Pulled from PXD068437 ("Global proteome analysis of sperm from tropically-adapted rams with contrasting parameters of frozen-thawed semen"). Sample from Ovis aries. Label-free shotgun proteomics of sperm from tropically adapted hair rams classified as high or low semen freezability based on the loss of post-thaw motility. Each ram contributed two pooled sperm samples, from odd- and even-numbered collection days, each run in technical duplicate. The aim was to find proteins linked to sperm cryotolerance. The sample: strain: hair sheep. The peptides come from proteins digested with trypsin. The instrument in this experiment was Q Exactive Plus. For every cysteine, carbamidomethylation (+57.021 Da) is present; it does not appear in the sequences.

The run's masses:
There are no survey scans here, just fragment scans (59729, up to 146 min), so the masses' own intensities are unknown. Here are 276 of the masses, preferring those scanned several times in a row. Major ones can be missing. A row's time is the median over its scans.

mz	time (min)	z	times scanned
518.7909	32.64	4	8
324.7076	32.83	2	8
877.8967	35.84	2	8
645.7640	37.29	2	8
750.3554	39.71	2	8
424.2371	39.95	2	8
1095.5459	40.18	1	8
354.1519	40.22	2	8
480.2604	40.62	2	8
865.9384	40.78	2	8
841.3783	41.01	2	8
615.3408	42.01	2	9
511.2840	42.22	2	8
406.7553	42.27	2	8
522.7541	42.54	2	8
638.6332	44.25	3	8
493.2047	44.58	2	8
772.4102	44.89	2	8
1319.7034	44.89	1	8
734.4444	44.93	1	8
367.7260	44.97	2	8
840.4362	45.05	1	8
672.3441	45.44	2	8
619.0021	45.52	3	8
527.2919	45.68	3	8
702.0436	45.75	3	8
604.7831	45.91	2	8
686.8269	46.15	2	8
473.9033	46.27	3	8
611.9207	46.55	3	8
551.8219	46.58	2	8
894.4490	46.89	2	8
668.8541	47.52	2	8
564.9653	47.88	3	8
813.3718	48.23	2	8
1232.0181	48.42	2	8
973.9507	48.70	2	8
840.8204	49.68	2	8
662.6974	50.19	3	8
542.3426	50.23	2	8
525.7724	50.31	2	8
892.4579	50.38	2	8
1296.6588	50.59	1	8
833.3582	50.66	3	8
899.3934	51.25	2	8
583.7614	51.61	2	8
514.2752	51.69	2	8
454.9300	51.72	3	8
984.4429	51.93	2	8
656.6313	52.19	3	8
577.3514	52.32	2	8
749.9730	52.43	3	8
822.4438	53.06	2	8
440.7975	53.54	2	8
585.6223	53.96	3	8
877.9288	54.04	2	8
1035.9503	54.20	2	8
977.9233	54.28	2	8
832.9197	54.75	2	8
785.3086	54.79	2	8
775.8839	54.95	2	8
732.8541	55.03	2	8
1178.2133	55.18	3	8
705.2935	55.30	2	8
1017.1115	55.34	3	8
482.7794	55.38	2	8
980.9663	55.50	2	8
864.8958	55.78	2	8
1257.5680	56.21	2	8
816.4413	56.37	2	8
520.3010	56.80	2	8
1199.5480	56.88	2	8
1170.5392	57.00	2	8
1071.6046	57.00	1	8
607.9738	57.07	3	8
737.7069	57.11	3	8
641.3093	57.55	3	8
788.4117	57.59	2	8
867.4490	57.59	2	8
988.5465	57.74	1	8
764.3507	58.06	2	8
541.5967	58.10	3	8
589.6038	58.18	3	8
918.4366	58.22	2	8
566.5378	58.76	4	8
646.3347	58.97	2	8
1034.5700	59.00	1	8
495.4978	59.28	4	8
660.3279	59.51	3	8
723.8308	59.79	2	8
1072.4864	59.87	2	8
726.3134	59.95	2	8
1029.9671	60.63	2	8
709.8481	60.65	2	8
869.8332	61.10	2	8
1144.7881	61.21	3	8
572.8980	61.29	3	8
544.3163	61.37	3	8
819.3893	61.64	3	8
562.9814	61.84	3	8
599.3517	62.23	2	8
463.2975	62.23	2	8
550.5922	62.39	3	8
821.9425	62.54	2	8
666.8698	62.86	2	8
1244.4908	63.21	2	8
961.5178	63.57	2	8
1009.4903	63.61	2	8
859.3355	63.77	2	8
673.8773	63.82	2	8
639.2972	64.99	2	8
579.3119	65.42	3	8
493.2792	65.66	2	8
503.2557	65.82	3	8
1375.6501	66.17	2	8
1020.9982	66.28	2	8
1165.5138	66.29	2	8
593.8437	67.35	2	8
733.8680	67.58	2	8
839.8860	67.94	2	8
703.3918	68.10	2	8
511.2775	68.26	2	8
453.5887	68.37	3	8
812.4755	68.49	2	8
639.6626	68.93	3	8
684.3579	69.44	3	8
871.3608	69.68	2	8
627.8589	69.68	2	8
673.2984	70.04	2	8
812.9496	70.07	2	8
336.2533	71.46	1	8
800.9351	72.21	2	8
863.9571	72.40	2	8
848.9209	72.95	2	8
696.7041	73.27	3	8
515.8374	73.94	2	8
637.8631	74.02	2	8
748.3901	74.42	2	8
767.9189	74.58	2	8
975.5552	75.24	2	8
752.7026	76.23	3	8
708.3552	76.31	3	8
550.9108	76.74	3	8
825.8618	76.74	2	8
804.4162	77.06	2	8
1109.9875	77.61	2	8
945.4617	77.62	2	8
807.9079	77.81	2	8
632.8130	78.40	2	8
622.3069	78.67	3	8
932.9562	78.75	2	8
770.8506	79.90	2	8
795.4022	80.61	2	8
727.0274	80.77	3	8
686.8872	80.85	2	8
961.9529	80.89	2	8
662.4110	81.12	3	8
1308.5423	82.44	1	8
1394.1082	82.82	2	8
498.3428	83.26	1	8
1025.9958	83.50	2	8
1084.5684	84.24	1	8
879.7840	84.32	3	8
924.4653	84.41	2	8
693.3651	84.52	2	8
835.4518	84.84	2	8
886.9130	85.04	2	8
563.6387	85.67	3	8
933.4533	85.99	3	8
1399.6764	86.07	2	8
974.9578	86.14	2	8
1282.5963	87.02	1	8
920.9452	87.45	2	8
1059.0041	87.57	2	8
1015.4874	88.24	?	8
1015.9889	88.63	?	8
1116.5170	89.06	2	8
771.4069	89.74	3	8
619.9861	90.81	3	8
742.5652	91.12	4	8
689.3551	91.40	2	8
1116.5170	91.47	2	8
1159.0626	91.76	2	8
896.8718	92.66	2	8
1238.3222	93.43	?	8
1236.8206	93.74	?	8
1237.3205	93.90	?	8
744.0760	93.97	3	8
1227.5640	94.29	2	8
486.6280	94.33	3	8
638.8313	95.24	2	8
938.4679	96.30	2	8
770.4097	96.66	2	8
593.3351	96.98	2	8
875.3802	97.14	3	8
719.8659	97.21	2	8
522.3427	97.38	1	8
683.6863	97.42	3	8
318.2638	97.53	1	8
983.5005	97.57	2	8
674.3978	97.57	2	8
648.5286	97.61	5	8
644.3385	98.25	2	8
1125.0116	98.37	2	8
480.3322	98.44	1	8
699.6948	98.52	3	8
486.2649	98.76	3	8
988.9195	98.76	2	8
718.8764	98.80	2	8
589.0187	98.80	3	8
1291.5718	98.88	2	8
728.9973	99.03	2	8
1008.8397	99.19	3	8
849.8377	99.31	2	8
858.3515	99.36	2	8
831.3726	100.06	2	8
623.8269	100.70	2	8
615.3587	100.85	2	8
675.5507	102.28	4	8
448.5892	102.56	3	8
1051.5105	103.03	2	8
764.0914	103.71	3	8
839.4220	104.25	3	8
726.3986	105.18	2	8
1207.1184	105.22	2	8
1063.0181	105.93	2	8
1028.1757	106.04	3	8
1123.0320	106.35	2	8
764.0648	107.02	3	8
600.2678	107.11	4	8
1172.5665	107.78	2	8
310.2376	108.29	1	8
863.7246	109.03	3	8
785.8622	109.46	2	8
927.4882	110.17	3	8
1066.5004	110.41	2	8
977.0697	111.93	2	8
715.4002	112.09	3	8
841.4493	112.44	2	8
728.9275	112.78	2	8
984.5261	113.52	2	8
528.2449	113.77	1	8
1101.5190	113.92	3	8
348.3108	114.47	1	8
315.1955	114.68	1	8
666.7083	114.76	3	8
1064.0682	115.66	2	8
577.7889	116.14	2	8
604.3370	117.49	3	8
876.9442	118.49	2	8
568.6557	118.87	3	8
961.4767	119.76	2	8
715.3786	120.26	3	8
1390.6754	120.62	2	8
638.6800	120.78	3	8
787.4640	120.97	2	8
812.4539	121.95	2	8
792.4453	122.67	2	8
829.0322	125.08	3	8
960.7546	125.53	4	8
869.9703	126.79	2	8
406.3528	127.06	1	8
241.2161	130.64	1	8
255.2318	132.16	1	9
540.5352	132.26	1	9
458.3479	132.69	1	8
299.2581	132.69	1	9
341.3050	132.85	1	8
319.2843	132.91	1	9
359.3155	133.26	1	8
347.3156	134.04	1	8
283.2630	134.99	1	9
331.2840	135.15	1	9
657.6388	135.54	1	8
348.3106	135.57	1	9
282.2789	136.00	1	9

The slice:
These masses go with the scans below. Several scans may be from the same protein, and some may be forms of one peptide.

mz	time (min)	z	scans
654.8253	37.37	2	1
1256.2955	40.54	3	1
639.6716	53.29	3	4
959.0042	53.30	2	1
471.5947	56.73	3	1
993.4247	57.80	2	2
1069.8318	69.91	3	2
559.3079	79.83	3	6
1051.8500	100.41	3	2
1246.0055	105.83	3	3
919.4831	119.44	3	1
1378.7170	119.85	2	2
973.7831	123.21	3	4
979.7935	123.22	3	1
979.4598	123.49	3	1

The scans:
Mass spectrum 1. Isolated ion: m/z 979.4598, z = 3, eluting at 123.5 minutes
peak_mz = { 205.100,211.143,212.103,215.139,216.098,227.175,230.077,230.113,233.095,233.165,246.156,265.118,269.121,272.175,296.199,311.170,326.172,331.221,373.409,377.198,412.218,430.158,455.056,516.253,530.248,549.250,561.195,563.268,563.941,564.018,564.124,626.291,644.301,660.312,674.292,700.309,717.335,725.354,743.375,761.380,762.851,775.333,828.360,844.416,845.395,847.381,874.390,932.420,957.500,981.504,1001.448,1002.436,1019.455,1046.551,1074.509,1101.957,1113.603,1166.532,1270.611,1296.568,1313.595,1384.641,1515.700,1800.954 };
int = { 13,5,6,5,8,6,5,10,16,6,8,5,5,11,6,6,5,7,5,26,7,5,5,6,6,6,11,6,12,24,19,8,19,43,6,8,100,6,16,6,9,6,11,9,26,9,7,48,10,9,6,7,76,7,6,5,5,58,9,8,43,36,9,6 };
Explained peaks: [(246.16, "y2 +AR"), (377.20, "y3 +M"), (563.27, "y5 +GE"), (660.31, "y6 +P"), (717.34, "y7 +G"), (845.40, "y8 +Q"), (932.42, "y9 +S"), (1019.46, "y10 +S"), (1166.53, "y11 +F"), (1313.60, "y12 +F"), (1384.64, "y13 +A"), (233.10, "b2 +TM"), (761.38, "b7"), (1046.55, "b10 +TLA"), (700.31, "y7-NH3"), (828.36, "y8-NH3"), (1001.45, "y10-H2O"), (1002.44, "y10-NH3"), (1296.57, "y12-NH3"), (644.30, "b6-H2O"), (743.38, "b7-H2O"), (844.42, "b8-H2O"), (957.50, "b9-H2O"), (205.10, "a2"), (212.10, "internal GPG"), (215.14, "internal TL"), (216.10, "internal QS"), (230.08, "internal DN"), (230.11, "internal TQ"), (430.16, "internal AEDN")]
Proposed sequence: TMTQSLVTLAEDNM(ox)AFFSSQGPGEMAR via the M+1 peak
P(correct): 0.85
Not ruled out: anything else (0.15)
Source protein: Lipase E, hormone sensitive type (LIPE, A0AC11D7M7)

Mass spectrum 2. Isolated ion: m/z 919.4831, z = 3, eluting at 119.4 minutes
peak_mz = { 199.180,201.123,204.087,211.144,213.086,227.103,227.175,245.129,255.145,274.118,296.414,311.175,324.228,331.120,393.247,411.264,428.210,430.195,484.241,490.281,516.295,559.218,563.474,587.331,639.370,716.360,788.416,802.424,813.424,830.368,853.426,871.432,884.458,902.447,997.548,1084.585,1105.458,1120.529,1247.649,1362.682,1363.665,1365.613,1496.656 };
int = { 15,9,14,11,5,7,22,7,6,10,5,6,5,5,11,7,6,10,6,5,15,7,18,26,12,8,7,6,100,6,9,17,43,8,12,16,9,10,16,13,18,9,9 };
Explained peaks: [(516.30, "y4"), (587.33, "y5 +A"), (716.36, "y6 +E"), (813.42, "y7 +P"), (884.46, "y8 +A"), (997.55, "y9 +L"), (1084.59, "y10 +S"), (1247.65, "y11 +Y"), (1362.68, "y12 +D"), (274.12, "b2 +SW"), (871.43, "b8"), (255.15, "y2-NH3"), (490.28, "y9-H2O 2+"), (853.43, "b8-H2O"), (199.18, "internal IL-CO"), (201.12, "internal LS"), (211.14, "internal PI"), (227.10, "internal PE"), (227.18, "internal IL"), (245.13, "internal PF"), (324.23, "internal PIL"), (411.26, "internal PILS"), (639.37, "internal PILSID")]
Proposed sequence: SWAQELGVPILSIDYSLAPEAPFPR
P(correct): 0.90
Not ruled out: n/a
Source protein: Lipase E, hormone sensitive type (LIPE, A0AC11D7M7)

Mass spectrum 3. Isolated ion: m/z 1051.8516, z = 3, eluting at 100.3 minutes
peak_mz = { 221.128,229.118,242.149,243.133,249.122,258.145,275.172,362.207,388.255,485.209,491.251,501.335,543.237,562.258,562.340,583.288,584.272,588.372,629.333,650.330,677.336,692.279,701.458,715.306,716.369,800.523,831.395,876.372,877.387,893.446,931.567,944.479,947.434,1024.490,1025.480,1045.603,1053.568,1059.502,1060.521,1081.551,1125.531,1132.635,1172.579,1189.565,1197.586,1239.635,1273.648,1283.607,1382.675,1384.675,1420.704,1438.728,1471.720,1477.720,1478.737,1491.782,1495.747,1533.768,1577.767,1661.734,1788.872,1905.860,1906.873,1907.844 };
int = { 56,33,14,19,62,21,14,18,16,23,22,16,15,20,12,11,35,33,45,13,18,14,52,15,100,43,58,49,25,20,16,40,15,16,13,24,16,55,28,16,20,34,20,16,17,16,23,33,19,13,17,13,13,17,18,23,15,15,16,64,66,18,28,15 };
Explained peaks: [(629.33, "y6"), (716.37, "y7 +S"), (831.40, "y8 +D"), (944.48, "y9 +I"), (1059.50, "y10 +D"), (1172.58, "y11 +L"), (1273.65, "y12 +T"), (1420.70, "y13 +F"), (1477.72, "y14 +G"), (1788.87, "y17 +PDV"), (1081.55, "y21 2+"), (1189.57, "y23 2+ +TD"), (249.12, "b2 +TF"), (362.21, "b3 +L"), (491.25, "b4 +E"), (677.34, "b5 +W"), (1577.77, "b14"), (221.13, "a2")]
Proposed sequence: TFLEWVTDSGTKPDVGFTLDIDSPATQGR
P(correct): 0.99
Not ruled out: n/a
Source protein: Lipase E, hormone sensitive type (LIPE, A0AC11D7M7)

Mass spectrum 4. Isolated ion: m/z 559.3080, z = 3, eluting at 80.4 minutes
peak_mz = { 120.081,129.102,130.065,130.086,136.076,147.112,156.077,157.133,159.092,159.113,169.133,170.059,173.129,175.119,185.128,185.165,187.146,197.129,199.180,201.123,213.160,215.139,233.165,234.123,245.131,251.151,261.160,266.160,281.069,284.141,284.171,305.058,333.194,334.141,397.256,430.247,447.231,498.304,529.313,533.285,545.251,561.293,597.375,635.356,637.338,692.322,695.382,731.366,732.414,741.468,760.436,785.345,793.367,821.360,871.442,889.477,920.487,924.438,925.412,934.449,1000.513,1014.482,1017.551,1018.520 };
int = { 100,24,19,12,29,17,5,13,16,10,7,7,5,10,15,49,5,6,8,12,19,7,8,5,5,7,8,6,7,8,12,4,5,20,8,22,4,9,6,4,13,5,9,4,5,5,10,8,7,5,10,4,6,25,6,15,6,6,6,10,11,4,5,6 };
Explained peaks: [(147.11, "y1 +K"), (284.17, "y2 +H"), (397.26, "y3 +L"), (498.30, "y4 +T"), (597.38, "y5 +V"), (760.44, "y6 +Y"), (889.48, "y7 +E"), (1017.55, "y8 +Q"), (213.16, "b2 +VI"), (129.10, "y1-H2O"), (130.09, "y1-NH3"), (266.16, "y2-H2O"), (1000.51, "y8-NH3"), (185.17, "a2"), (157.13, "internal IA-CO"), (173.13, "internal VT-CO"), (185.13, "internal IA"), (187.15, "internal TL-CO"), (197.13, "internal TL-H2O"), (201.12, "internal VT"), (215.14, "internal TL"), (233.17, "internal FL-CO"), (251.15, "internal LH"), (261.16, "internal FL"), (334.14, "internal ADF"), (120.08, "F immonium"), (136.08, "Y immonium")]
Proposed sequence: VIADFLQEYVTLHK
P(correct): 0.99
Not ruled out: n/a
Source protein: Lipase E, hormone sensitive type (LIPE, A0AC11D7M7)

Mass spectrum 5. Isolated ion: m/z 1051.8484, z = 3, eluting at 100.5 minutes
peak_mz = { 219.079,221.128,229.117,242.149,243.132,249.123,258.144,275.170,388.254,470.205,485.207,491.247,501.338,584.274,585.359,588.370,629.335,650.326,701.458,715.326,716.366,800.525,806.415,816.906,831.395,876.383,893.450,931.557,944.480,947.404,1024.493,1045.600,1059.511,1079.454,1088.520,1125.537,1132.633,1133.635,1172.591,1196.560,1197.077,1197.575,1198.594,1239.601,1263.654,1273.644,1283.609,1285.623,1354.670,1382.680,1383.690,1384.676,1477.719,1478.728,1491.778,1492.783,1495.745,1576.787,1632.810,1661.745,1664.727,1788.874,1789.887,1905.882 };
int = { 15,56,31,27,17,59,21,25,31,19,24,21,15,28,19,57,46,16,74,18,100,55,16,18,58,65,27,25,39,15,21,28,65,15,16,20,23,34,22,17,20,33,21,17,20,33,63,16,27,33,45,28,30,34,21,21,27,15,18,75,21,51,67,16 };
The same precursor as scan 3 and at about the same time. Shared peaks include scan 3's y7, y8, y9, y10, y11, y12, y14 and y17.
Explained peaks: [(629.34, "y6"), (716.37, "y7 +S"), (831.40, "y8 +D"), (944.48, "y9 +I"), (1059.51, "y10 +D"), (1172.59, "y11 +L"), (1273.64, "y12 +T"), (1477.72, "y14 +GF"), (1576.79, "y15 +V"), (1788.87, "y17 +PD"), (249.12, "b2 +TF"), (491.25, "b4 +LE"), (221.13, "a2"), (1478.73, "y14 isotope"), (1789.89, "y17 isotope")]
Proposed sequence: TFLEWVTDSGTKPDVGFTLDIDSPATQGR
P(correct): 0.90
Not ruled out: n/a
Source protein: Lipase E, hormone sensitive type (LIPE, A0AC11D7M7)

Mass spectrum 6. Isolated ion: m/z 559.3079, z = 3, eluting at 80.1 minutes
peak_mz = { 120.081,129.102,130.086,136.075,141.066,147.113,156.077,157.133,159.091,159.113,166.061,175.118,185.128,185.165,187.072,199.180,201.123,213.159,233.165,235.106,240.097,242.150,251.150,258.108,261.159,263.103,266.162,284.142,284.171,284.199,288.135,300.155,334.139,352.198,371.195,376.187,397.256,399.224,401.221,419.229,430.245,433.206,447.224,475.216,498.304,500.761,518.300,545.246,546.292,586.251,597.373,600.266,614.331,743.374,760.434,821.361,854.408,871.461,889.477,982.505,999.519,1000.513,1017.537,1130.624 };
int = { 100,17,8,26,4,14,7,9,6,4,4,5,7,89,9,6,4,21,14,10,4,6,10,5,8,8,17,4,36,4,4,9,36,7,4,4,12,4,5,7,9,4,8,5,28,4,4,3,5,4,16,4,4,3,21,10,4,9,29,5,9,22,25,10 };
The same precursor as scan 4 and at about the same time. The peaks in common include scan 4's y1, y2, y3, y4, y5, y6, y7 and y8.
Explained peaks: [(147.11, "y1 +K"), (284.17, "y2 +H"), (397.26, "y3 +L"), (498.30, "y4 +T"), (597.37, "y5 +V"), (760.43, "y6 +Y"), (889.48, "y7 +E"), (1017.54, "y8 +Q"), (1130.62, "y9 +L"), (213.16, "b2 +VI"), (284.20, "b3 +A"), (399.22, "b4 +D"), (546.29, "b5 +F"), (129.10, "y1-H2O"), (130.09, "y1-NH3"), (266.16, "y2-H2O"), (871.46, "y7-H2O"), (999.52, "y8-H2O"), (1000.51, "y8-NH3"), (500.76, "y8-NH3 2+"), (185.17, "a2"), (518.30, "a5"), (157.13, "internal IA-CO"), (185.13, "internal IA"), (187.07, "internal AD"), (201.12, "internal VT"), (233.17, "internal FL-CO"), (235.11, "internal DF-CO"), (240.10, "internal QE-H2O"), (242.15, "internal LQ"), (251.15, "internal LH"), (258.11, "internal QE"), (261.16, "internal FL"), (263.10, "internal DF"), (300.16, "internal IAD"), (334.14, "internal ADF"), (352.20, "internal TLH"), (371.20, "internal LQE"), (376.19, "internal DFL"), (447.22, "internal IADF"), (120.08, "F immonium"), (136.08, "Y immonium")]
Proposed sequence: VIADFLQEYVTLHK
P(correct): 0.99
Not ruled out: n/a
Source protein: Lipase E, hormone sensitive type (LIPE, A0AC11D7M7)

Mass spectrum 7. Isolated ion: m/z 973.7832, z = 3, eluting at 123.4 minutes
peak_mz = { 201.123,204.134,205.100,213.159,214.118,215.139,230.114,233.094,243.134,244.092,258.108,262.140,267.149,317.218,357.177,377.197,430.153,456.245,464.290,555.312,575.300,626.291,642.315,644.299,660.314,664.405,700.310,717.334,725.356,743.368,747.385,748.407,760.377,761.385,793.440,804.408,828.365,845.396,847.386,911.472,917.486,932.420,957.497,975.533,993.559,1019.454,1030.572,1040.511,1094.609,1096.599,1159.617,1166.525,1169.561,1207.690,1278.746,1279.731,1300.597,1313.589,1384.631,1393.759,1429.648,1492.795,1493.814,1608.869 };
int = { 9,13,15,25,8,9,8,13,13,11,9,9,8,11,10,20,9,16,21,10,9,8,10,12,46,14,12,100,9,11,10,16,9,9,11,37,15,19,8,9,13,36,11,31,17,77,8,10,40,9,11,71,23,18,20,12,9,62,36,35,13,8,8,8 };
Explained peaks: [(377.20, "y3 +MAR"), (660.31, "y6 +PGE"), (717.33, "y7 +G"), (845.40, "y8 +Q"), (932.42, "y9 +S"), (1019.45, "y10 +S"), (1166.53, "y11 +F"), (1313.59, "y12 +F"), (1384.63, "y13 +A"), (233.09, "b2 +TM"), (761.39, "b7"), (700.31, "y7-NH3"), (828.37, "y8-NH3"), (644.30, "b6-H2O"), (743.37, "b7-H2O"), (957.50, "b9-H2O"), (205.10, "a2"), (201.12, "internal SL"), (213.16, "internal LV"), (215.14, "internal TL"), (230.11, "internal TQ")]
Proposed sequence: TMTQSLVTLAEDNMAFFSSQGPGEMAR
P(correct): 0.90
Not ruled out: n/a
Source protein: Lipase E, hormone sensitive type (LIPE, A0AC11D7M7)

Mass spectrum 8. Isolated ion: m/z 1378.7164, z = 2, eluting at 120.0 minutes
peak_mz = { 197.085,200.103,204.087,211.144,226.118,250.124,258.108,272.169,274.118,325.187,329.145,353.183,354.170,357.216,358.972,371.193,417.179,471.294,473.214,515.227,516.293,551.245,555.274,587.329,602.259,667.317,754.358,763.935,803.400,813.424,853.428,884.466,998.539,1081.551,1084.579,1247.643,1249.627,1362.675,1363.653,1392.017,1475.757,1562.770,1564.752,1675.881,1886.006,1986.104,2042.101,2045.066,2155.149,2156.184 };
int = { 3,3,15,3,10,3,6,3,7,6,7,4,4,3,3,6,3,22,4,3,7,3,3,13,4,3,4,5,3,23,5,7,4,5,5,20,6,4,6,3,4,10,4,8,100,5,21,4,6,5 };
The same neutral mass as scan 2, in a different charge state. Shared peaks include scan 2's b2, y4, y5, y7, y8, y10, y11 and y12.
Explained peaks: [(272.17, "y2 +PR"), (516.29, "y4 +PF"), (587.33, "y5 +A"), (813.42, "y7 +PE"), (884.47, "y8 +A"), (1084.58, "y10 +SL"), (1247.64, "y11 +Y"), (1362.68, "y12 +D"), (1475.76, "y13 +I"), (1562.77, "y14 +S"), (1675.88, "y15 +L"), (1886.01, "y17 +PI"), (2042.10, "y19 +GV"), (2155.15, "y20 +L"), (274.12, "b2 +SW"), (473.21, "b4 +AQ"), (602.26, "b5 +E"), (1081.55, "b10"), (754.36, "b7-H2O"), (853.43, "b8-H2O"), (200.10, "internal AQ"), (211.14, "internal PI"), (258.11, "internal QE"), (329.15, "internal AQE"), (353.18, "internal QEL-H2O"), (371.19, "internal QEL"), (515.23, "internal WAQE")]
Proposed sequence: SWAQELGVPILSIDYSLAPEAPFPR
P(correct): 0.99
Not ruled out: n/a
Source protein: Lipase E, hormone sensitive type (LIPE, A0AC11D7M7)

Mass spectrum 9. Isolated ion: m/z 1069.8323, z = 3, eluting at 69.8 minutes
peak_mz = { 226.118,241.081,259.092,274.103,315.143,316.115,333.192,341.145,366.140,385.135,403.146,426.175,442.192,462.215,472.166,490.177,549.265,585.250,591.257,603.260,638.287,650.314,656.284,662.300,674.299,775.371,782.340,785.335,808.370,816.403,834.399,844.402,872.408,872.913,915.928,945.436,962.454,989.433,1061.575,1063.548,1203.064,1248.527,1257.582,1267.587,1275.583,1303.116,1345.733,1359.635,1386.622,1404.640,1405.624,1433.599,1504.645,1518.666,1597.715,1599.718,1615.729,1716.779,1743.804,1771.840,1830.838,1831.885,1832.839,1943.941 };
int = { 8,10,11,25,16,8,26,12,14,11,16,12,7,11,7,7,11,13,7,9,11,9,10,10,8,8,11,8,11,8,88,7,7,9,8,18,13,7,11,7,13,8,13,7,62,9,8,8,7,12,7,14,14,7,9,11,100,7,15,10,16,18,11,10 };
Explained peaks: [(333.19, "y2 +WK"), (549.27, "y4 +SE"), (650.31, "y5 +T"), (834.40, "y7 +PS"), (962.45, "y8 +Q"), (1275.58, "y11 +PSE"), (638.29, "y11 2+"), (1404.64, "y12 +E"), (1518.67, "y13 +N"), (1615.73, "y14 +P"), (808.37, "y14 2+"), (1743.80, "y15 +K"), (872.41, "y15 2+"), (1830.84, "y16 +S"), (915.93, "y16 2+"), (1943.94, "y17 +L"), (1203.06, "y20 2+ +WQF"), (1267.59, "y21 2+ +E"), (1303.12, "y22 2+ +A"), (1359.64, "y23 2+ +L"), (274.10, "b3 +SGE"), (403.15, "b4 +E"), (490.18, "b5 +S"), (603.26, "b6 +L"), (674.30, "b7 +A"), (989.43, "b9 +EW"), (816.40, "y7-H2O"), (945.44, "y8-NH3"), (1257.58, "y11-H2O"), (1386.62, "y12-H2O"), (1597.72, "y14-H2O"), (385.14, "b4-H2O"), (472.17, "b5-H2O"), (585.25, "b6-H2O"), (656.28, "b7-H2O"), (785.34, "b8-H2O"), (226.12, "internal QP"), (241.08, "internal EE-H2O"), (259.09, "internal EE"), (315.14, "internal WQ"), (316.12, "internal GEE"), (341.15, "internal PNE"), (442.19, "internal PSEQ"), (462.22, "internal WQF"), (591.26, "internal EWQF"), (872.91, "y15 2+ isotope")]
Proposed sequence: SGEESLAEWQFLSKPNEPSEQPSTSEWK
P(correct): 0.99
Not ruled out: n/a
Source protein: Lipase E, hormone sensitive type (LIPE, A0AC11D7M7)

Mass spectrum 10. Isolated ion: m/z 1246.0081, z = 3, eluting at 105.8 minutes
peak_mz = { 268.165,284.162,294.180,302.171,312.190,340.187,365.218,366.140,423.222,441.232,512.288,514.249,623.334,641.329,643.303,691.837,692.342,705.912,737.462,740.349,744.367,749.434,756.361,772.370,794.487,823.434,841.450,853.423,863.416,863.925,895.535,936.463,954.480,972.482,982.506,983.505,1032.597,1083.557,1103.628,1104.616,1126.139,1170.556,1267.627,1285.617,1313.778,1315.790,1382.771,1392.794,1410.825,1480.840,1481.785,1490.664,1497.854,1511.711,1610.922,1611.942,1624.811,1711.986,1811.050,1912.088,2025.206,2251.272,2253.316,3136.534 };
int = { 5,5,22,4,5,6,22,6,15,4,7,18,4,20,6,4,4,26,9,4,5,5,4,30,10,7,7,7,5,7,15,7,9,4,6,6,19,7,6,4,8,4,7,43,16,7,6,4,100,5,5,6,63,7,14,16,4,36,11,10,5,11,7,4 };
Explained peaks: [(737.46, "y7"), (794.49, "y8 +G"), (895.54, "y9 +T"), (1032.60, "y10 +H"), (1103.63, "y11 +A"), (1313.78, "y13 +PL"), (1410.83, "y14 +P"), (705.91, "y14 2+"), (1497.85, "y15 +S"), (749.43, "y15 2+"), (1610.92, "y16 +I"), (1711.99, "y17 +T"), (1811.05, "y18 +V"), (1912.09, "y19 +T"), (2025.21, "y20 +L"), (2251.27, "y22 +PE"), (1126.14, "y22 2+"), (1382.77, "y27 2+"), (841.45, "b8"), (972.48, "b9 +M"), (1392.79, "y14-H2O"), (1480.84, "y15-NH3"), (823.43, "b8-H2O"), (954.48, "b9-H2O"), (268.17, "internal PVA"), (284.16, "internal LTS-H2O"), (294.18, "internal PPV"), (302.17, "internal LTS"), (312.19, "internal PLT"), (340.19, "internal PEL"), (365.22, "internal PPVA"), (441.23, "internal PELT"), (512.29, "internal PPVAF"), (514.25, "internal PLTSD"), (641.33, "internal PPVAFE")]
Proposed sequence: SLPPVAFEMPLTSDPELTVTISPPLAHTGPGPVLVR
P(correct): 0.90
Not ruled out: n/a
Source protein: Lipase E, hormone sensitive type (LIPE, A0AC11D7M7)

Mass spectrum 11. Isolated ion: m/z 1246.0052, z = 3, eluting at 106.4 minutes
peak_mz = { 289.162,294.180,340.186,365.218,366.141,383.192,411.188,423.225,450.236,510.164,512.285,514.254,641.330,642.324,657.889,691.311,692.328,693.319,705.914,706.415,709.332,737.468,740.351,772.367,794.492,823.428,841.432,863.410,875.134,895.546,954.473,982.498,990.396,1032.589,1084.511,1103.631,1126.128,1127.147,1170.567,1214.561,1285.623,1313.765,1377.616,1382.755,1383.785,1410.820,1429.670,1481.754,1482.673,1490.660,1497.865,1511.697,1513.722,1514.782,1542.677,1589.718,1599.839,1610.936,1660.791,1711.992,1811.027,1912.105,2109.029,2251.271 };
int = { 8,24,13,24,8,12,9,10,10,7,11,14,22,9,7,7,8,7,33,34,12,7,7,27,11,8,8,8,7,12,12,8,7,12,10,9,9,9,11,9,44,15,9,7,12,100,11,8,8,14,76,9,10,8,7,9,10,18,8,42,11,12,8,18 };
The same precursor as scan 10. The peaks in common include that scan's y15, y16, y17, y18, y19, y22, y22 2+ and y27 2+.
Explained peaks: [(737.47, "y7"), (794.49, "y8 +G"), (895.55, "y9 +T"), (1032.59, "y10 +H"), (1103.63, "y11 +A"), (1313.77, "y13 +PL"), (1410.82, "y14 +P"), (705.91, "y14 2+"), (1497.87, "y15 +S"), (1610.94, "y16 +I"), (1711.99, "y17 +T"), (1811.03, "y18 +V"), (1912.11, "y19 +T"), (2251.27, "y22 +PEL"), (1126.13, "y22 2+"), (1382.76, "y27 2+"), (841.43, "b8"), (823.43, "b8-H2O"), (954.47, "b9-H2O"), (294.18, "internal PPV"), (340.19, "internal PEL"), (365.22, "internal PPVA"), (512.29, "internal PPVAF"), (514.25, "internal PLTSD"), (641.33, "internal PPVAFE"), (706.42, "y14 2+ isotope")]
Proposed sequence: SLPPVAFEMPLTSDPELTVTISPPLAHTGPGPVLVR
P(correct): 0.90
Not ruled out: n/a
Source protein: Lipase E, hormone sensitive type (LIPE, A0AC11D7M7)

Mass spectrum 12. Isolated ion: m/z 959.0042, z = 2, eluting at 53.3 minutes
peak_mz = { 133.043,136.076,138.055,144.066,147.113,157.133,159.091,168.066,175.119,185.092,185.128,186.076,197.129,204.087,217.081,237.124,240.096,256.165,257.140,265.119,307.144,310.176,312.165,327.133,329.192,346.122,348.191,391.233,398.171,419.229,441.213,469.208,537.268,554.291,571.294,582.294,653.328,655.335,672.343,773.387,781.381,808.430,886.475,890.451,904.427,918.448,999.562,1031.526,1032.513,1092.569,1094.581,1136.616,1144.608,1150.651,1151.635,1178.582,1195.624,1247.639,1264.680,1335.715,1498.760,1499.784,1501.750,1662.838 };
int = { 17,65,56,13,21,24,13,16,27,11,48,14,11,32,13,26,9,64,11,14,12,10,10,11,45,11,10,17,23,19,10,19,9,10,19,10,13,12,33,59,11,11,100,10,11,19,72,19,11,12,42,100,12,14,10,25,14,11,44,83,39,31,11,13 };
Explained peaks: [(175.12, "y1 +R"), (329.19, "y3 +PG"), (571.29, "y5 +NQ"), (672.34, "y6 +T"), (773.39, "y7 +T"), (886.48, "y8 +L"), (999.56, "y9 +L"), (1136.62, "y10 +H"), (1264.68, "y11 +Q"), (1335.72, "y12 +A"), (1498.76, "y13 +Y"), (185.13, "b2 +AL"), (256.17, "b3 +A"), (419.23, "b4 +Y"), (582.29, "b5 +Y"), (653.33, "b6 +A"), (781.38, "b7 +Q"), (918.45, "b8 +H"), (1031.53, "b9 +L"), (1144.61, "b10 +L"), (312.17, "y3-NH3"), (1247.64, "y11-NH3"), (157.13, "a2"), (391.23, "a4"), (890.45, "a8"), (327.13, "internal YY"), (348.19, "internal LAY"), (398.17, "internal AYY"), (469.21, "internal AYYA"), (136.08, "Y immonium")]
Proposed sequence: ALAYYAQHLLTTNQPGR
P(correct): 0.99
Not ruled out: n/a
Source protein: Lipase E, hormone sensitive type (LIPE, A0AC11D7M7)

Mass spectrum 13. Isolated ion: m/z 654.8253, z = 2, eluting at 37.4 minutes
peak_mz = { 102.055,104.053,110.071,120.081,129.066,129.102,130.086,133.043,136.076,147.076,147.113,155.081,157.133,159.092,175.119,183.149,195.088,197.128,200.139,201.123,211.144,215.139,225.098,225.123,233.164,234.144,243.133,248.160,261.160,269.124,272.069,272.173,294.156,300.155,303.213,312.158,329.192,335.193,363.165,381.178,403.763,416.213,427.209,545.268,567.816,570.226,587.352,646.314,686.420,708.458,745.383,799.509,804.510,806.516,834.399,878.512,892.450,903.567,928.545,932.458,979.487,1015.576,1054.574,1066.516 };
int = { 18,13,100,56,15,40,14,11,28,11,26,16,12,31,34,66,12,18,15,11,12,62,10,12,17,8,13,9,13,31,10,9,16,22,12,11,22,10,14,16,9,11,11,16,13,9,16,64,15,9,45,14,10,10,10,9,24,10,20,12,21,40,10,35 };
Explained peaks: [(175.12, "y1 +R"), (272.17, "y2 +P"), (329.19, "y3 +G"), (545.27, "y5 +SE"), (646.31, "y6 +T"), (745.38, "y7 +V"), (892.45, "y8 +F"), (979.49, "y9 +S"), (1066.52, "y10 +S"), (243.13, "b2 +EL"), (225.12, "b2-H2O"), (312.16, "b3-H2O"), (102.06, "a1"), (215.14, "a2"), (120.08, "F immonium")]
Proposed sequence: ELSSFVTSEGPR
P(correct): 0.99
Not ruled out: n/a
Source protein: Lipase E, hormone sensitive type (LIPE, A0AC11D7M7)

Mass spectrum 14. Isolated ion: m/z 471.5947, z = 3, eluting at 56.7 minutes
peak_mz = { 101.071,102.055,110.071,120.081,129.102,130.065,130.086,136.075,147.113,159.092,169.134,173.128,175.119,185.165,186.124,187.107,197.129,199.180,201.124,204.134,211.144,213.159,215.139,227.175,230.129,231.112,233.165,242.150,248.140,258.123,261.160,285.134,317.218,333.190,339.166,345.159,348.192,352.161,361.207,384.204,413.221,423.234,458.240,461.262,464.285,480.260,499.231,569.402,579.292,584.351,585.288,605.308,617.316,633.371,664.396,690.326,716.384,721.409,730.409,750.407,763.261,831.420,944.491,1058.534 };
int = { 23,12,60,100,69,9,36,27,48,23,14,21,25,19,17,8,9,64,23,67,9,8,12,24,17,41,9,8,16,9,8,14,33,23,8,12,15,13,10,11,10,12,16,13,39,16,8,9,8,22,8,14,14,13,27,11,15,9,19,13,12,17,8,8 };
Explained peaks: [(147.11, "y1 +K"), (333.19, "y2 +W"), (480.26, "y3 +F"), (617.32, "y4 +H"), (716.38, "y5 +V"), (831.42, "y6 +D"), (944.49, "y7 +L"), (1058.53, "y8 +N"), (227.18, "b2 +II"), (129.10, "y1-H2O"), (130.09, "y1-NH3"), (585.29, "y9-NH3 2+"), (199.18, "a2"), (352.16, "internal DVH"), (384.20, "internal VHF"), (499.23, "internal DVHF"), (101.07, "Q immonium"), (110.07, "H immonium"), (120.08, "F immonium"), (159.09, "W immonium")]
Proposed sequence: IIQNLDVHFWK
P(correct): 0.99
Not ruled out: n/a
Source protein: Lipase E, hormone sensitive type (LIPE, A0AC11D7M7)

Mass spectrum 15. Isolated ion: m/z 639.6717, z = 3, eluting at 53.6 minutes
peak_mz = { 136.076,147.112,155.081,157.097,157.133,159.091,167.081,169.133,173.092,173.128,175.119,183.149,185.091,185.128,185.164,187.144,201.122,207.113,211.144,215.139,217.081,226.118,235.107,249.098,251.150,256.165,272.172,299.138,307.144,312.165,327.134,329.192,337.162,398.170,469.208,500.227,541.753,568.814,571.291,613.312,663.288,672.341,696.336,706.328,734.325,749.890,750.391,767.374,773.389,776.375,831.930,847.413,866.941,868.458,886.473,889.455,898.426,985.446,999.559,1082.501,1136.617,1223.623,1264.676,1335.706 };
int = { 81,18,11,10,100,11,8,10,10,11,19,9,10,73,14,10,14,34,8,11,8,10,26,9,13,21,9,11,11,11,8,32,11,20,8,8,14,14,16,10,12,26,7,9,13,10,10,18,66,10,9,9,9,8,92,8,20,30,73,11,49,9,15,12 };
The same neutral mass as scan 12, in a different charge state and at about the same time. Shared peaks include that scan's y5, y6, y7, y8, y9, y10, y11 and y12.
Explained peaks: [(175.12, "y1 +R"), (329.19, "y3 +PG"), (571.29, "y5 +NQ"), (672.34, "y6 +T"), (773.39, "y7 +T"), (886.47, "y8 +L"), (999.56, "y9 +L"), (1136.62, "y10 +H"), (568.81, "y10 2+"), (1264.68, "y11 +Q"), (1335.71, "y12 +A"), (749.89, "y13 2+ +Y"), (866.94, "y15 2+ +AY"), (185.13, "b2 +AL"), (256.17, "b3 +A"), (312.17, "y3-NH3"), (868.46, "y8-H2O"), (157.13, "a2"), (155.08, "internal PG"), (187.14, "internal LT-CO"), (207.11, "internal AY-CO"), (215.14, "internal LT"), (226.12, "internal QP"), (235.11, "internal AY"), (251.15, "internal HL"), (299.14, "internal YY-CO"), (327.13, "internal YY"), (337.16, "internal AQH"), (398.17, "internal AYY"), (469.21, "internal AYYA"), (500.23, "internal YAQH"), (136.08, "Y immonium"), (750.39, "y13 2+ isotope")]
Proposed sequence: ALAYYAQHLLTTNQPGR
P(correct): 0.99
Not ruled out: n/a
Source protein: Lipase E, hormone sensitive type (LIPE, A0AC11D7M7)

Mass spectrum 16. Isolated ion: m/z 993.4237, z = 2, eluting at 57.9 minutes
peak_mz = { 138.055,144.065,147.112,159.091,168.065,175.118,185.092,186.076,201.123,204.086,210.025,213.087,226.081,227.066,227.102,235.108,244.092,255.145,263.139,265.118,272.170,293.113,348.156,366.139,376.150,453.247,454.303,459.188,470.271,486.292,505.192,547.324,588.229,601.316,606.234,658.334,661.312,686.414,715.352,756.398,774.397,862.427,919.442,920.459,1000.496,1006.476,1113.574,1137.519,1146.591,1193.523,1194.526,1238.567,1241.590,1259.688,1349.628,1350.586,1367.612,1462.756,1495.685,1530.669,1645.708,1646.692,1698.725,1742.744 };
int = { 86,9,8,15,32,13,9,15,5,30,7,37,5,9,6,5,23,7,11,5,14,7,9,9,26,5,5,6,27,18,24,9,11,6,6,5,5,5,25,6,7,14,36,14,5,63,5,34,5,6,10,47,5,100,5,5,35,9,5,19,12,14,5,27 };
Explained peaks: [(175.12, "y1 +R"), (272.17, "y2 +P"), (470.27, "y4 +PT"), (601.32, "y5 +M"), (658.33, "y6 +G"), (715.35, "y7 +G"), (862.43, "y8 +F"), (919.44, "y9 +G"), (1006.48, "y10 +S"), (1137.52, "y11 +M"), (1238.57, "y12 +T"), (1367.61, "y13 +E"), (1530.67, "y14 +Y"), (1645.71, "y15 +D"), (1742.74, "y16 +P"), (244.09, "b2 +DQ"), (255.15, "y2-NH3"), (453.25, "y4-NH3"), (1350.59, "y13-NH3"), (226.08, "b2-H2O"), (227.07, "b2-NH3"), (185.09, "internal PD-CO"), (213.09, "internal PD"), (265.12, "internal YE-CO"), (293.11, "internal YE"), (376.15, "internal PDY"), (505.19, "internal PDYE")]
Proposed sequence: DQPDYETMSGFGGMPTPR
P(correct): 0.99
Not ruled out: n/a
Source protein: Lipase E, hormone sensitive type (LIPE, A0AC11D7M7)

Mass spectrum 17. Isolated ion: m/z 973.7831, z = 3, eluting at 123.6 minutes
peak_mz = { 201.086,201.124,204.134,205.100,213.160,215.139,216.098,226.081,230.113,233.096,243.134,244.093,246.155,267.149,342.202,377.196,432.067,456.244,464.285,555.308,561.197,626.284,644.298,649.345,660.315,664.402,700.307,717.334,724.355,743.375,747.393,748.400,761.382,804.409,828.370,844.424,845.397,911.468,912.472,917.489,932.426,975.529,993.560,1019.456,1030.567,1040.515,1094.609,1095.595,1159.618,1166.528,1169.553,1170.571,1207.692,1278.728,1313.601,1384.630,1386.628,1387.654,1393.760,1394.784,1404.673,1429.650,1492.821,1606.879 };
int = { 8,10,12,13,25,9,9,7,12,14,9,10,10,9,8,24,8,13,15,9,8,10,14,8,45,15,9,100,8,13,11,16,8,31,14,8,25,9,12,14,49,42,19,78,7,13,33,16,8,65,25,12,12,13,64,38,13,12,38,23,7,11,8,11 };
Same precursor as scan 7 and at about the same time. Recurring here: that scan's y6, y7, y8, y9, y10, y11, y12 and y13.
Explained peaks: [(246.16, "y2 +AR"), (377.20, "y3 +M"), (660.32, "y6 +PGE"), (717.33, "y7 +G"), (845.40, "y8 +Q"), (932.43, "y9 +S"), (1019.46, "y10 +S"), (1166.53, "y11 +F"), (1313.60, "y12 +F"), (1384.63, "y13 +A"), (233.10, "b2 +TM"), (761.38, "b7"), (975.53, "b9 +TL"), (1404.67, "b13"), (700.31, "y7-NH3"), (828.37, "y8-NH3"), (644.30, "b6-H2O"), (743.38, "b7-H2O"), (844.42, "b8-H2O"), (1387.65, "b13-NH3"), (205.10, "a2"), (201.09, "internal AE"), (201.12, "internal SL"), (213.16, "internal LV"), (215.14, "internal TL"), (216.10, "internal QS"), (230.11, "internal TQ")]
Proposed sequence: TMTQSLVTLAEDNMAFFSSQGPGEMAR
P(correct): 0.99
Not ruled out: n/a
Source protein: Lipase E, hormone sensitive type (LIPE, A0AC11D7M7)

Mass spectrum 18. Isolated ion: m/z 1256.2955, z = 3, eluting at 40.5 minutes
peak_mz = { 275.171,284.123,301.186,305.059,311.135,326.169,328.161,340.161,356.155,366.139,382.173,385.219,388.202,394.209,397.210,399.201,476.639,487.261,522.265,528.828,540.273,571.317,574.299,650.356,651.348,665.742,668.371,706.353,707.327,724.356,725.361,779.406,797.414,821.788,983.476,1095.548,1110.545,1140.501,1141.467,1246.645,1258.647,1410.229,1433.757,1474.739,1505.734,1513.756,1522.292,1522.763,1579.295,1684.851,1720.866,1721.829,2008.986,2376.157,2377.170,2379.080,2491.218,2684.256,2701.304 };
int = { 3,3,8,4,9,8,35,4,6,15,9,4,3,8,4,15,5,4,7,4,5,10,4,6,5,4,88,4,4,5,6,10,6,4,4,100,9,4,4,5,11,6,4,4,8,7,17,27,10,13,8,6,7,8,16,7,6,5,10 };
Explained peaks: [(275.17, "y2 +QK"), (571.32, "y5 +PAQ"), (668.37, "y6 +P"), (797.41, "y7 +E"), (1110.55, "y10 +GQQ"), (1522.29, "y27 2+"), (1684.85, "y30 2+ +PDL"), (328.16, "b3 +AQQ"), (399.20, "b4 +A"), (724.36, "b7 +PDL"), (385.22, "y3-H2O"), (651.35, "y6-NH3"), (779.41, "y7-H2O"), (1513.76, "y27-NH3 2+"), (311.14, "b3-NH3"), (382.17, "b4-NH3"), (706.35, "b7-H2O"), (707.33, "b7-NH3"), (284.12, "internal APD"), (326.17, "internal PDL"), (340.16, "internal PQN"), (394.21, "internal PPAQ"), (397.21, "internal APDL"), (522.27, "internal PPAQQ")]
Proposed sequence: AQQAPDLPQNLTAQQRPLAQQETEGQQEPPAQQK
P(correct): 0.60
Not ruled out: anything else (0.40)
Source protein: Lipase E, hormone sensitive type (LIPE, A0AC11D7M7), if the peptide is right

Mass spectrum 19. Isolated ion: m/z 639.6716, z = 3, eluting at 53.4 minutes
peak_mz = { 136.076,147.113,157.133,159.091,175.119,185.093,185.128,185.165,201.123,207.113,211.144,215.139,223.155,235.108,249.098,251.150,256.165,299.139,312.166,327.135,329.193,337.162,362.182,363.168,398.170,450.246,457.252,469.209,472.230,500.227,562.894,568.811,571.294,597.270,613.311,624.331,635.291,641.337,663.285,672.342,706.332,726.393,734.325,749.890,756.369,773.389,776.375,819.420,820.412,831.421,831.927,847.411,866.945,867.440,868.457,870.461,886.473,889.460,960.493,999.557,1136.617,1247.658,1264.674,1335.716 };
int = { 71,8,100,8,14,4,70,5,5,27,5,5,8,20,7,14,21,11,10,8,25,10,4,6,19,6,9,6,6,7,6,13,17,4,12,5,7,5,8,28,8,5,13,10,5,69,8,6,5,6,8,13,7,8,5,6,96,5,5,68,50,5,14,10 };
The same precursor as scan 15 and at about the same time. Recurring here: scan 15's y8, y9, y10, y10 2+, y11, y12, y13 2+ and y15 2+.
Explained peaks: [(175.12, "y1 +R"), (329.19, "y3 +PG"), (457.25, "y4 +Q"), (571.29, "y5 +N"), (672.34, "y6 +T"), (773.39, "y7 +T"), (886.47, "y8 +L"), (999.56, "y9 +L"), (1136.62, "y10 +H"), (568.81, "y10 2+"), (1264.67, "y11 +Q"), (1335.72, "y12 +A"), (749.89, "y13 2+ +Y"), (831.42, "y14 2+ +Y"), (866.95, "y15 2+ +A"), (185.13, "b2 +AL"), (256.17, "b3 +A"), (312.17, "y3-NH3"), (756.37, "y7-NH3"), (868.46, "y8-H2O"), (1247.66, "y11-NH3"), (624.33, "y11-NH3 2+"), (157.13, "a2"), (207.11, "internal AY-CO"), (215.14, "internal LT"), (223.16, "internal HL-CO"), (235.11, "internal AY"), (251.15, "internal HL"), (299.14, "internal YY-CO"), (327.14, "internal YY"), (337.16, "internal AQH"), (363.17, "internal YAQ"), (398.17, "internal AYY"), (450.25, "internal AQHL"), (469.21, "internal AYYA"), (500.23, "internal YAQH"), (136.08, "Y immonium"), (831.93, "y14 2+ isotope"), (867.44, "y15 2+ isotope")]
Proposed sequence: ALAYYAQHLLTTNQPGR
P(correct): 0.99
Not ruled out: n/a
Source protein: Lipase E, hormone sensitive type (LIPE, A0AC11D7M7)

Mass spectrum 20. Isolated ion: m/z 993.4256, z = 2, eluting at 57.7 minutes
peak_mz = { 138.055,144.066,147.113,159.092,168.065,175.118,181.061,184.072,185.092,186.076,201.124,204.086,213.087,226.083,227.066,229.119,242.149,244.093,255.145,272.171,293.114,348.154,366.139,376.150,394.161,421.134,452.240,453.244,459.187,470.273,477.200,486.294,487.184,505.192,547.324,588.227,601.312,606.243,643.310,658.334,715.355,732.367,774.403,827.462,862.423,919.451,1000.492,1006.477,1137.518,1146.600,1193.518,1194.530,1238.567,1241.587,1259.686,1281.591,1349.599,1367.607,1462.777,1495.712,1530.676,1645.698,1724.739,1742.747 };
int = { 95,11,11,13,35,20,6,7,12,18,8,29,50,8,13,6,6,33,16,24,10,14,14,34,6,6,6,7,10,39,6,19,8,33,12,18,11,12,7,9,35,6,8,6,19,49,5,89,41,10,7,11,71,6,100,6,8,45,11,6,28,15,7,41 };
Same precursor as scan 16 and at about the same time. Recurring here: that scan's y9, y10, y11, y12, y13, y14, y15 and y16.
Explained peaks: [(175.12, "y1 +R"), (272.17, "y2 +P"), (470.27, "y4 +PT"), (601.31, "y5 +M"), (658.33, "y6 +G"), (715.36, "y7 +G"), (862.42, "y8 +F"), (919.45, "y9 +G"), (1006.48, "y10 +S"), (1137.52, "y11 +M"), (1238.57, "y12 +T"), (1367.61, "y13 +E"), (1530.68, "y14 +Y"), (1645.70, "y15 +D"), (1742.75, "y16 +P"), (244.09, "b2 +DQ"), (255.15, "y2-NH3"), (453.24, "y4-NH3"), (1349.60, "y13-H2O"), (1724.74, "y16-H2O"), (226.08, "b2-H2O"), (227.07, "b2-NH3"), (185.09, "internal PD-CO"), (213.09, "internal PD"), (293.11, "internal YE"), (376.15, "internal PDY"), (394.16, "internal YET"), (505.19, "internal PDYE"), (606.24, "internal PDYET")]
Proposed sequence: DQPDYETMSGFGGMPTPR
P(correct): 0.99
Not ruled out: n/a
Source protein: Lipase E, hormone sensitive type (LIPE, A0AC11D7M7)

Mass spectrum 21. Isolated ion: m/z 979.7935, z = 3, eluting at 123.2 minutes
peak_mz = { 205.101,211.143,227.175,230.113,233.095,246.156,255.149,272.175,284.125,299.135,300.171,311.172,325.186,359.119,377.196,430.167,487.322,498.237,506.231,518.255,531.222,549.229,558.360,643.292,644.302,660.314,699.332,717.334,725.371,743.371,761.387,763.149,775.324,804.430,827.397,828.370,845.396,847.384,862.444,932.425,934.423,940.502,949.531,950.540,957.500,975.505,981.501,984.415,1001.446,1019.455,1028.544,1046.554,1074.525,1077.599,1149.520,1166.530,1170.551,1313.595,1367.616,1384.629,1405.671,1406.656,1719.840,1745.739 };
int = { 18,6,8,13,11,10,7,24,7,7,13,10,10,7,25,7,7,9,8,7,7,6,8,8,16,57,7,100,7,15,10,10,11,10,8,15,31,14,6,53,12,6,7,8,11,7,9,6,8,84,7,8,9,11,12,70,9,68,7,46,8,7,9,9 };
Explained peaks: [(246.16, "y2 +AR"), (377.20, "y3 +M"), (660.31, "y6 +PGE"), (717.33, "y7 +G"), (845.40, "y8 +Q"), (932.43, "y9 +S"), (1019.46, "y10 +S"), (1166.53, "y11 +F"), (1313.60, "y12 +F"), (1384.63, "y13 +A"), (233.10, "b2 +TM"), (549.23, "b5 +TQS"), (761.39, "b7 +LV"), (1046.55, "b10 +TLA"), (643.29, "y6-NH3"), (828.37, "y8-NH3"), (1001.45, "y10-H2O"), (1367.62, "y13-NH3"), (531.22, "b5-H2O"), (644.30, "b6-H2O"), (743.37, "b7-H2O"), (957.50, "b9-H2O"), (1028.54, "b10-H2O"), (205.10, "a2"), (230.11, "internal TQ"), (284.13, "internal PGE"), (359.12, "internal EDN")]
Proposed sequence: TMTQSLVTLAEDNM(ox)AFFSSQGPGEMAR via the M+2 peak
P(correct): 0.85
Not ruled out: TMTQSLVTLAEDN(deam)M(ox)AFFSSQGPGEMAR via the M+1 peak (0.05)
Source protein: Lipase E, hormone sensitive type (LIPE, A0AC11D7M7)

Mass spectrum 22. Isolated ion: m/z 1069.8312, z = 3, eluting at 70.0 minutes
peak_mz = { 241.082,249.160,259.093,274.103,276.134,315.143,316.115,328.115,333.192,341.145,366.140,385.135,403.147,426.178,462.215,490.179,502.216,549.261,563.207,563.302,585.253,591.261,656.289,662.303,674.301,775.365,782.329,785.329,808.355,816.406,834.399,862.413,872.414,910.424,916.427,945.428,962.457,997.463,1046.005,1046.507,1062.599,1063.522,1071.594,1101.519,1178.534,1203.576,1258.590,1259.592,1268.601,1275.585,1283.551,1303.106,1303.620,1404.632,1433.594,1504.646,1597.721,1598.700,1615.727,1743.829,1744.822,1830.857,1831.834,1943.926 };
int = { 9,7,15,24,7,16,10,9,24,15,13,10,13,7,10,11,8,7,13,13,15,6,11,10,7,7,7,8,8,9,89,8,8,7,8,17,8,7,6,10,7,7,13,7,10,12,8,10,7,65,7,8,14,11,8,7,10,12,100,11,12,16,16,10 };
Same precursor as scan 9 and at about the same time. Recurring here: scan 9's y12, y14, y14 2+, y15, y15 2+, y16, y17 and y22 2+.
Explained peaks: [(333.19, "y2 +WK"), (549.26, "y4 +SE"), (834.40, "y7 +PST"), (962.46, "y8 +Q"), (1178.53, "y10 +SE"), (1275.59, "y11 +P"), (1404.63, "y12 +E"), (1615.73, "y14 +PN"), (808.36, "y14 2+"), (1743.83, "y15 +K"), (872.41, "y15 2+"), (1830.86, "y16 +S"), (1943.93, "y17 +L"), (1046.01, "y18 2+ +F"), (1303.11, "y22 2+"), (274.10, "b3 +SGE"), (403.15, "b4 +E"), (490.18, "b5 +S"), (674.30, "b7 +LA"), (945.43, "y8-NH3"), (1597.72, "y14-H2O"), (1598.70, "y14-NH3"), (1101.52, "y19-NH3 2+"), (1258.59, "y21-H2O 2+"), (385.14, "b4-H2O"), (585.25, "b6-H2O"), (656.29, "b7-H2O"), (785.33, "b8-H2O"), (241.08, "internal EE-H2O"), (259.09, "internal EE"), (276.13, "internal QF"), (315.14, "internal WQ"), (316.12, "internal GEE"), (341.15, "internal PNE"), (462.22, "internal WQF"), (502.22, "internal PSTSE"), (591.26, "internal EWQF"), (1046.51, "y18 2+ isotope"), (1744.82, "y15 isotope")]
Proposed sequence: SGEESLAEWQFLSKPNEPSEQPSTSEWK
P(correct): 0.99
Not ruled out: n/a
Source protein: Lipase E, hormone sensitive type (LIPE, A0AC11D7M7)

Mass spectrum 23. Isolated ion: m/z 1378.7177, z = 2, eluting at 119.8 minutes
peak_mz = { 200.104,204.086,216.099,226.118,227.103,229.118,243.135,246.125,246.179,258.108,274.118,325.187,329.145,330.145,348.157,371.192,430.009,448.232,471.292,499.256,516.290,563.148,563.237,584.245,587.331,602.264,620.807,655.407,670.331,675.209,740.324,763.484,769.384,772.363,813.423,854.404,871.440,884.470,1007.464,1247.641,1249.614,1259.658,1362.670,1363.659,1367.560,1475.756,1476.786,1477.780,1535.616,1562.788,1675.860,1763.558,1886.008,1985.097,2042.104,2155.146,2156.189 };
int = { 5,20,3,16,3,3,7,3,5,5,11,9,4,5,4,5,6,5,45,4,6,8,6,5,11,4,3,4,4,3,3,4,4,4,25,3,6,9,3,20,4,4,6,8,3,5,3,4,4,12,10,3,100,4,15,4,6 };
Same precursor as scan 8 and at about the same time. Recurring here: that scan's y11, y12, y13, y14, y15, y17, y19 and y20.
Explained peaks: [(516.29, "y4"), (587.33, "y5 +A"), (813.42, "y7 +PE"), (884.47, "y8 +A"), (1247.64, "y11 +YSL"), (1362.67, "y12 +D"), (1475.76, "y13 +I"), (1562.79, "y14 +S"), (1675.86, "y15 +L"), (1886.01, "y17 +PI"), (1985.10, "y18 +V"), (2042.10, "y19 +G"), (2155.15, "y20 +L"), (274.12, "b2 +SW"), (602.26, "b5 +AQE"), (772.36, "b7 +LG"), (871.44, "b8 +V"), (584.25, "b5-H2O"), (854.40, "b8-NH3"), (246.13, "a2"), (200.10, "internal AQ"), (227.10, "internal PE"), (229.12, "internal ID"), (243.14, "internal EL"), (258.11, "internal QE"), (329.15, "internal AQE"), (371.19, "internal QEL")]
Proposed sequence: SWAQELGVPILSIDYSLAPEAPFPR
P(correct): 0.99
Not ruled out: n/a
Source protein: Lipase E, hormone sensitive type (LIPE, A0AC11D7M7)

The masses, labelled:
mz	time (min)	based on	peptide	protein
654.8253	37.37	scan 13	ELSSFVTSEGPR	LIPE
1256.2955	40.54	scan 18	AQQAPDLPQNLTAQQRPLAQQETEGQQEPPAQQK (uncertain)	LIPE, if the peptide is right
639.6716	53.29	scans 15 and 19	ALAYYAQHLLTTNQPGR	LIPE
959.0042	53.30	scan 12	ALAYYAQHLLTTNQPGR	LIPE
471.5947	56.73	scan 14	IIQNLDVHFWK	LIPE
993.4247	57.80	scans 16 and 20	DQPDYETMSGFGGMPTPR	LIPE
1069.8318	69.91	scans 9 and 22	SGEESLAEWQFLSKPNEPSEQPSTSEWK	LIPE
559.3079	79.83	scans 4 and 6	VIADFLQEYVTLHK	LIPE
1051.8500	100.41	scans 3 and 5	TFLEWVTDSGTKPDVGFTLDIDSPATQGR	LIPE
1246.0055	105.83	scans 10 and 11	SLPPVAFEMPLTSDPELTVTISPPLAHTGPGPVLVR	LIPE
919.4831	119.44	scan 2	SWAQELGVPILSIDYSLAPEAPFPR	LIPE
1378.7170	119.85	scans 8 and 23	SWAQELGVPILSIDYSLAPEAPFPR	LIPE
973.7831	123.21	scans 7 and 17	TMTQSLVTLAEDNMAFFSSQGPGEMAR	LIPE
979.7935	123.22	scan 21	TMTQSLVTLAEDNM(ox)AFFSSQGPGEMAR via the M+2 peak	LIPE
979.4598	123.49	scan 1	TMTQSLVTLAEDNM(ox)AFFSSQGPGEMAR via the M+1 peak	LIPE

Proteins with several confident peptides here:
- Scans 1, 2, 3, 4, 5, 6, 7, 8, 9, 10, 11, 12, 13, 14, 15, 16, 17, 19, 20, 21, 22 and 23: 10 peptides of Lipase E, hormone sensitive type (LIPE, A0AC11D7M7). These scans cover residues 180-236, 248-265, 291-317, 409-425, 434-447, 515-525, 554-589, 603-614 and 654-678 of its 1042 residues. Scan 18 may belong here too.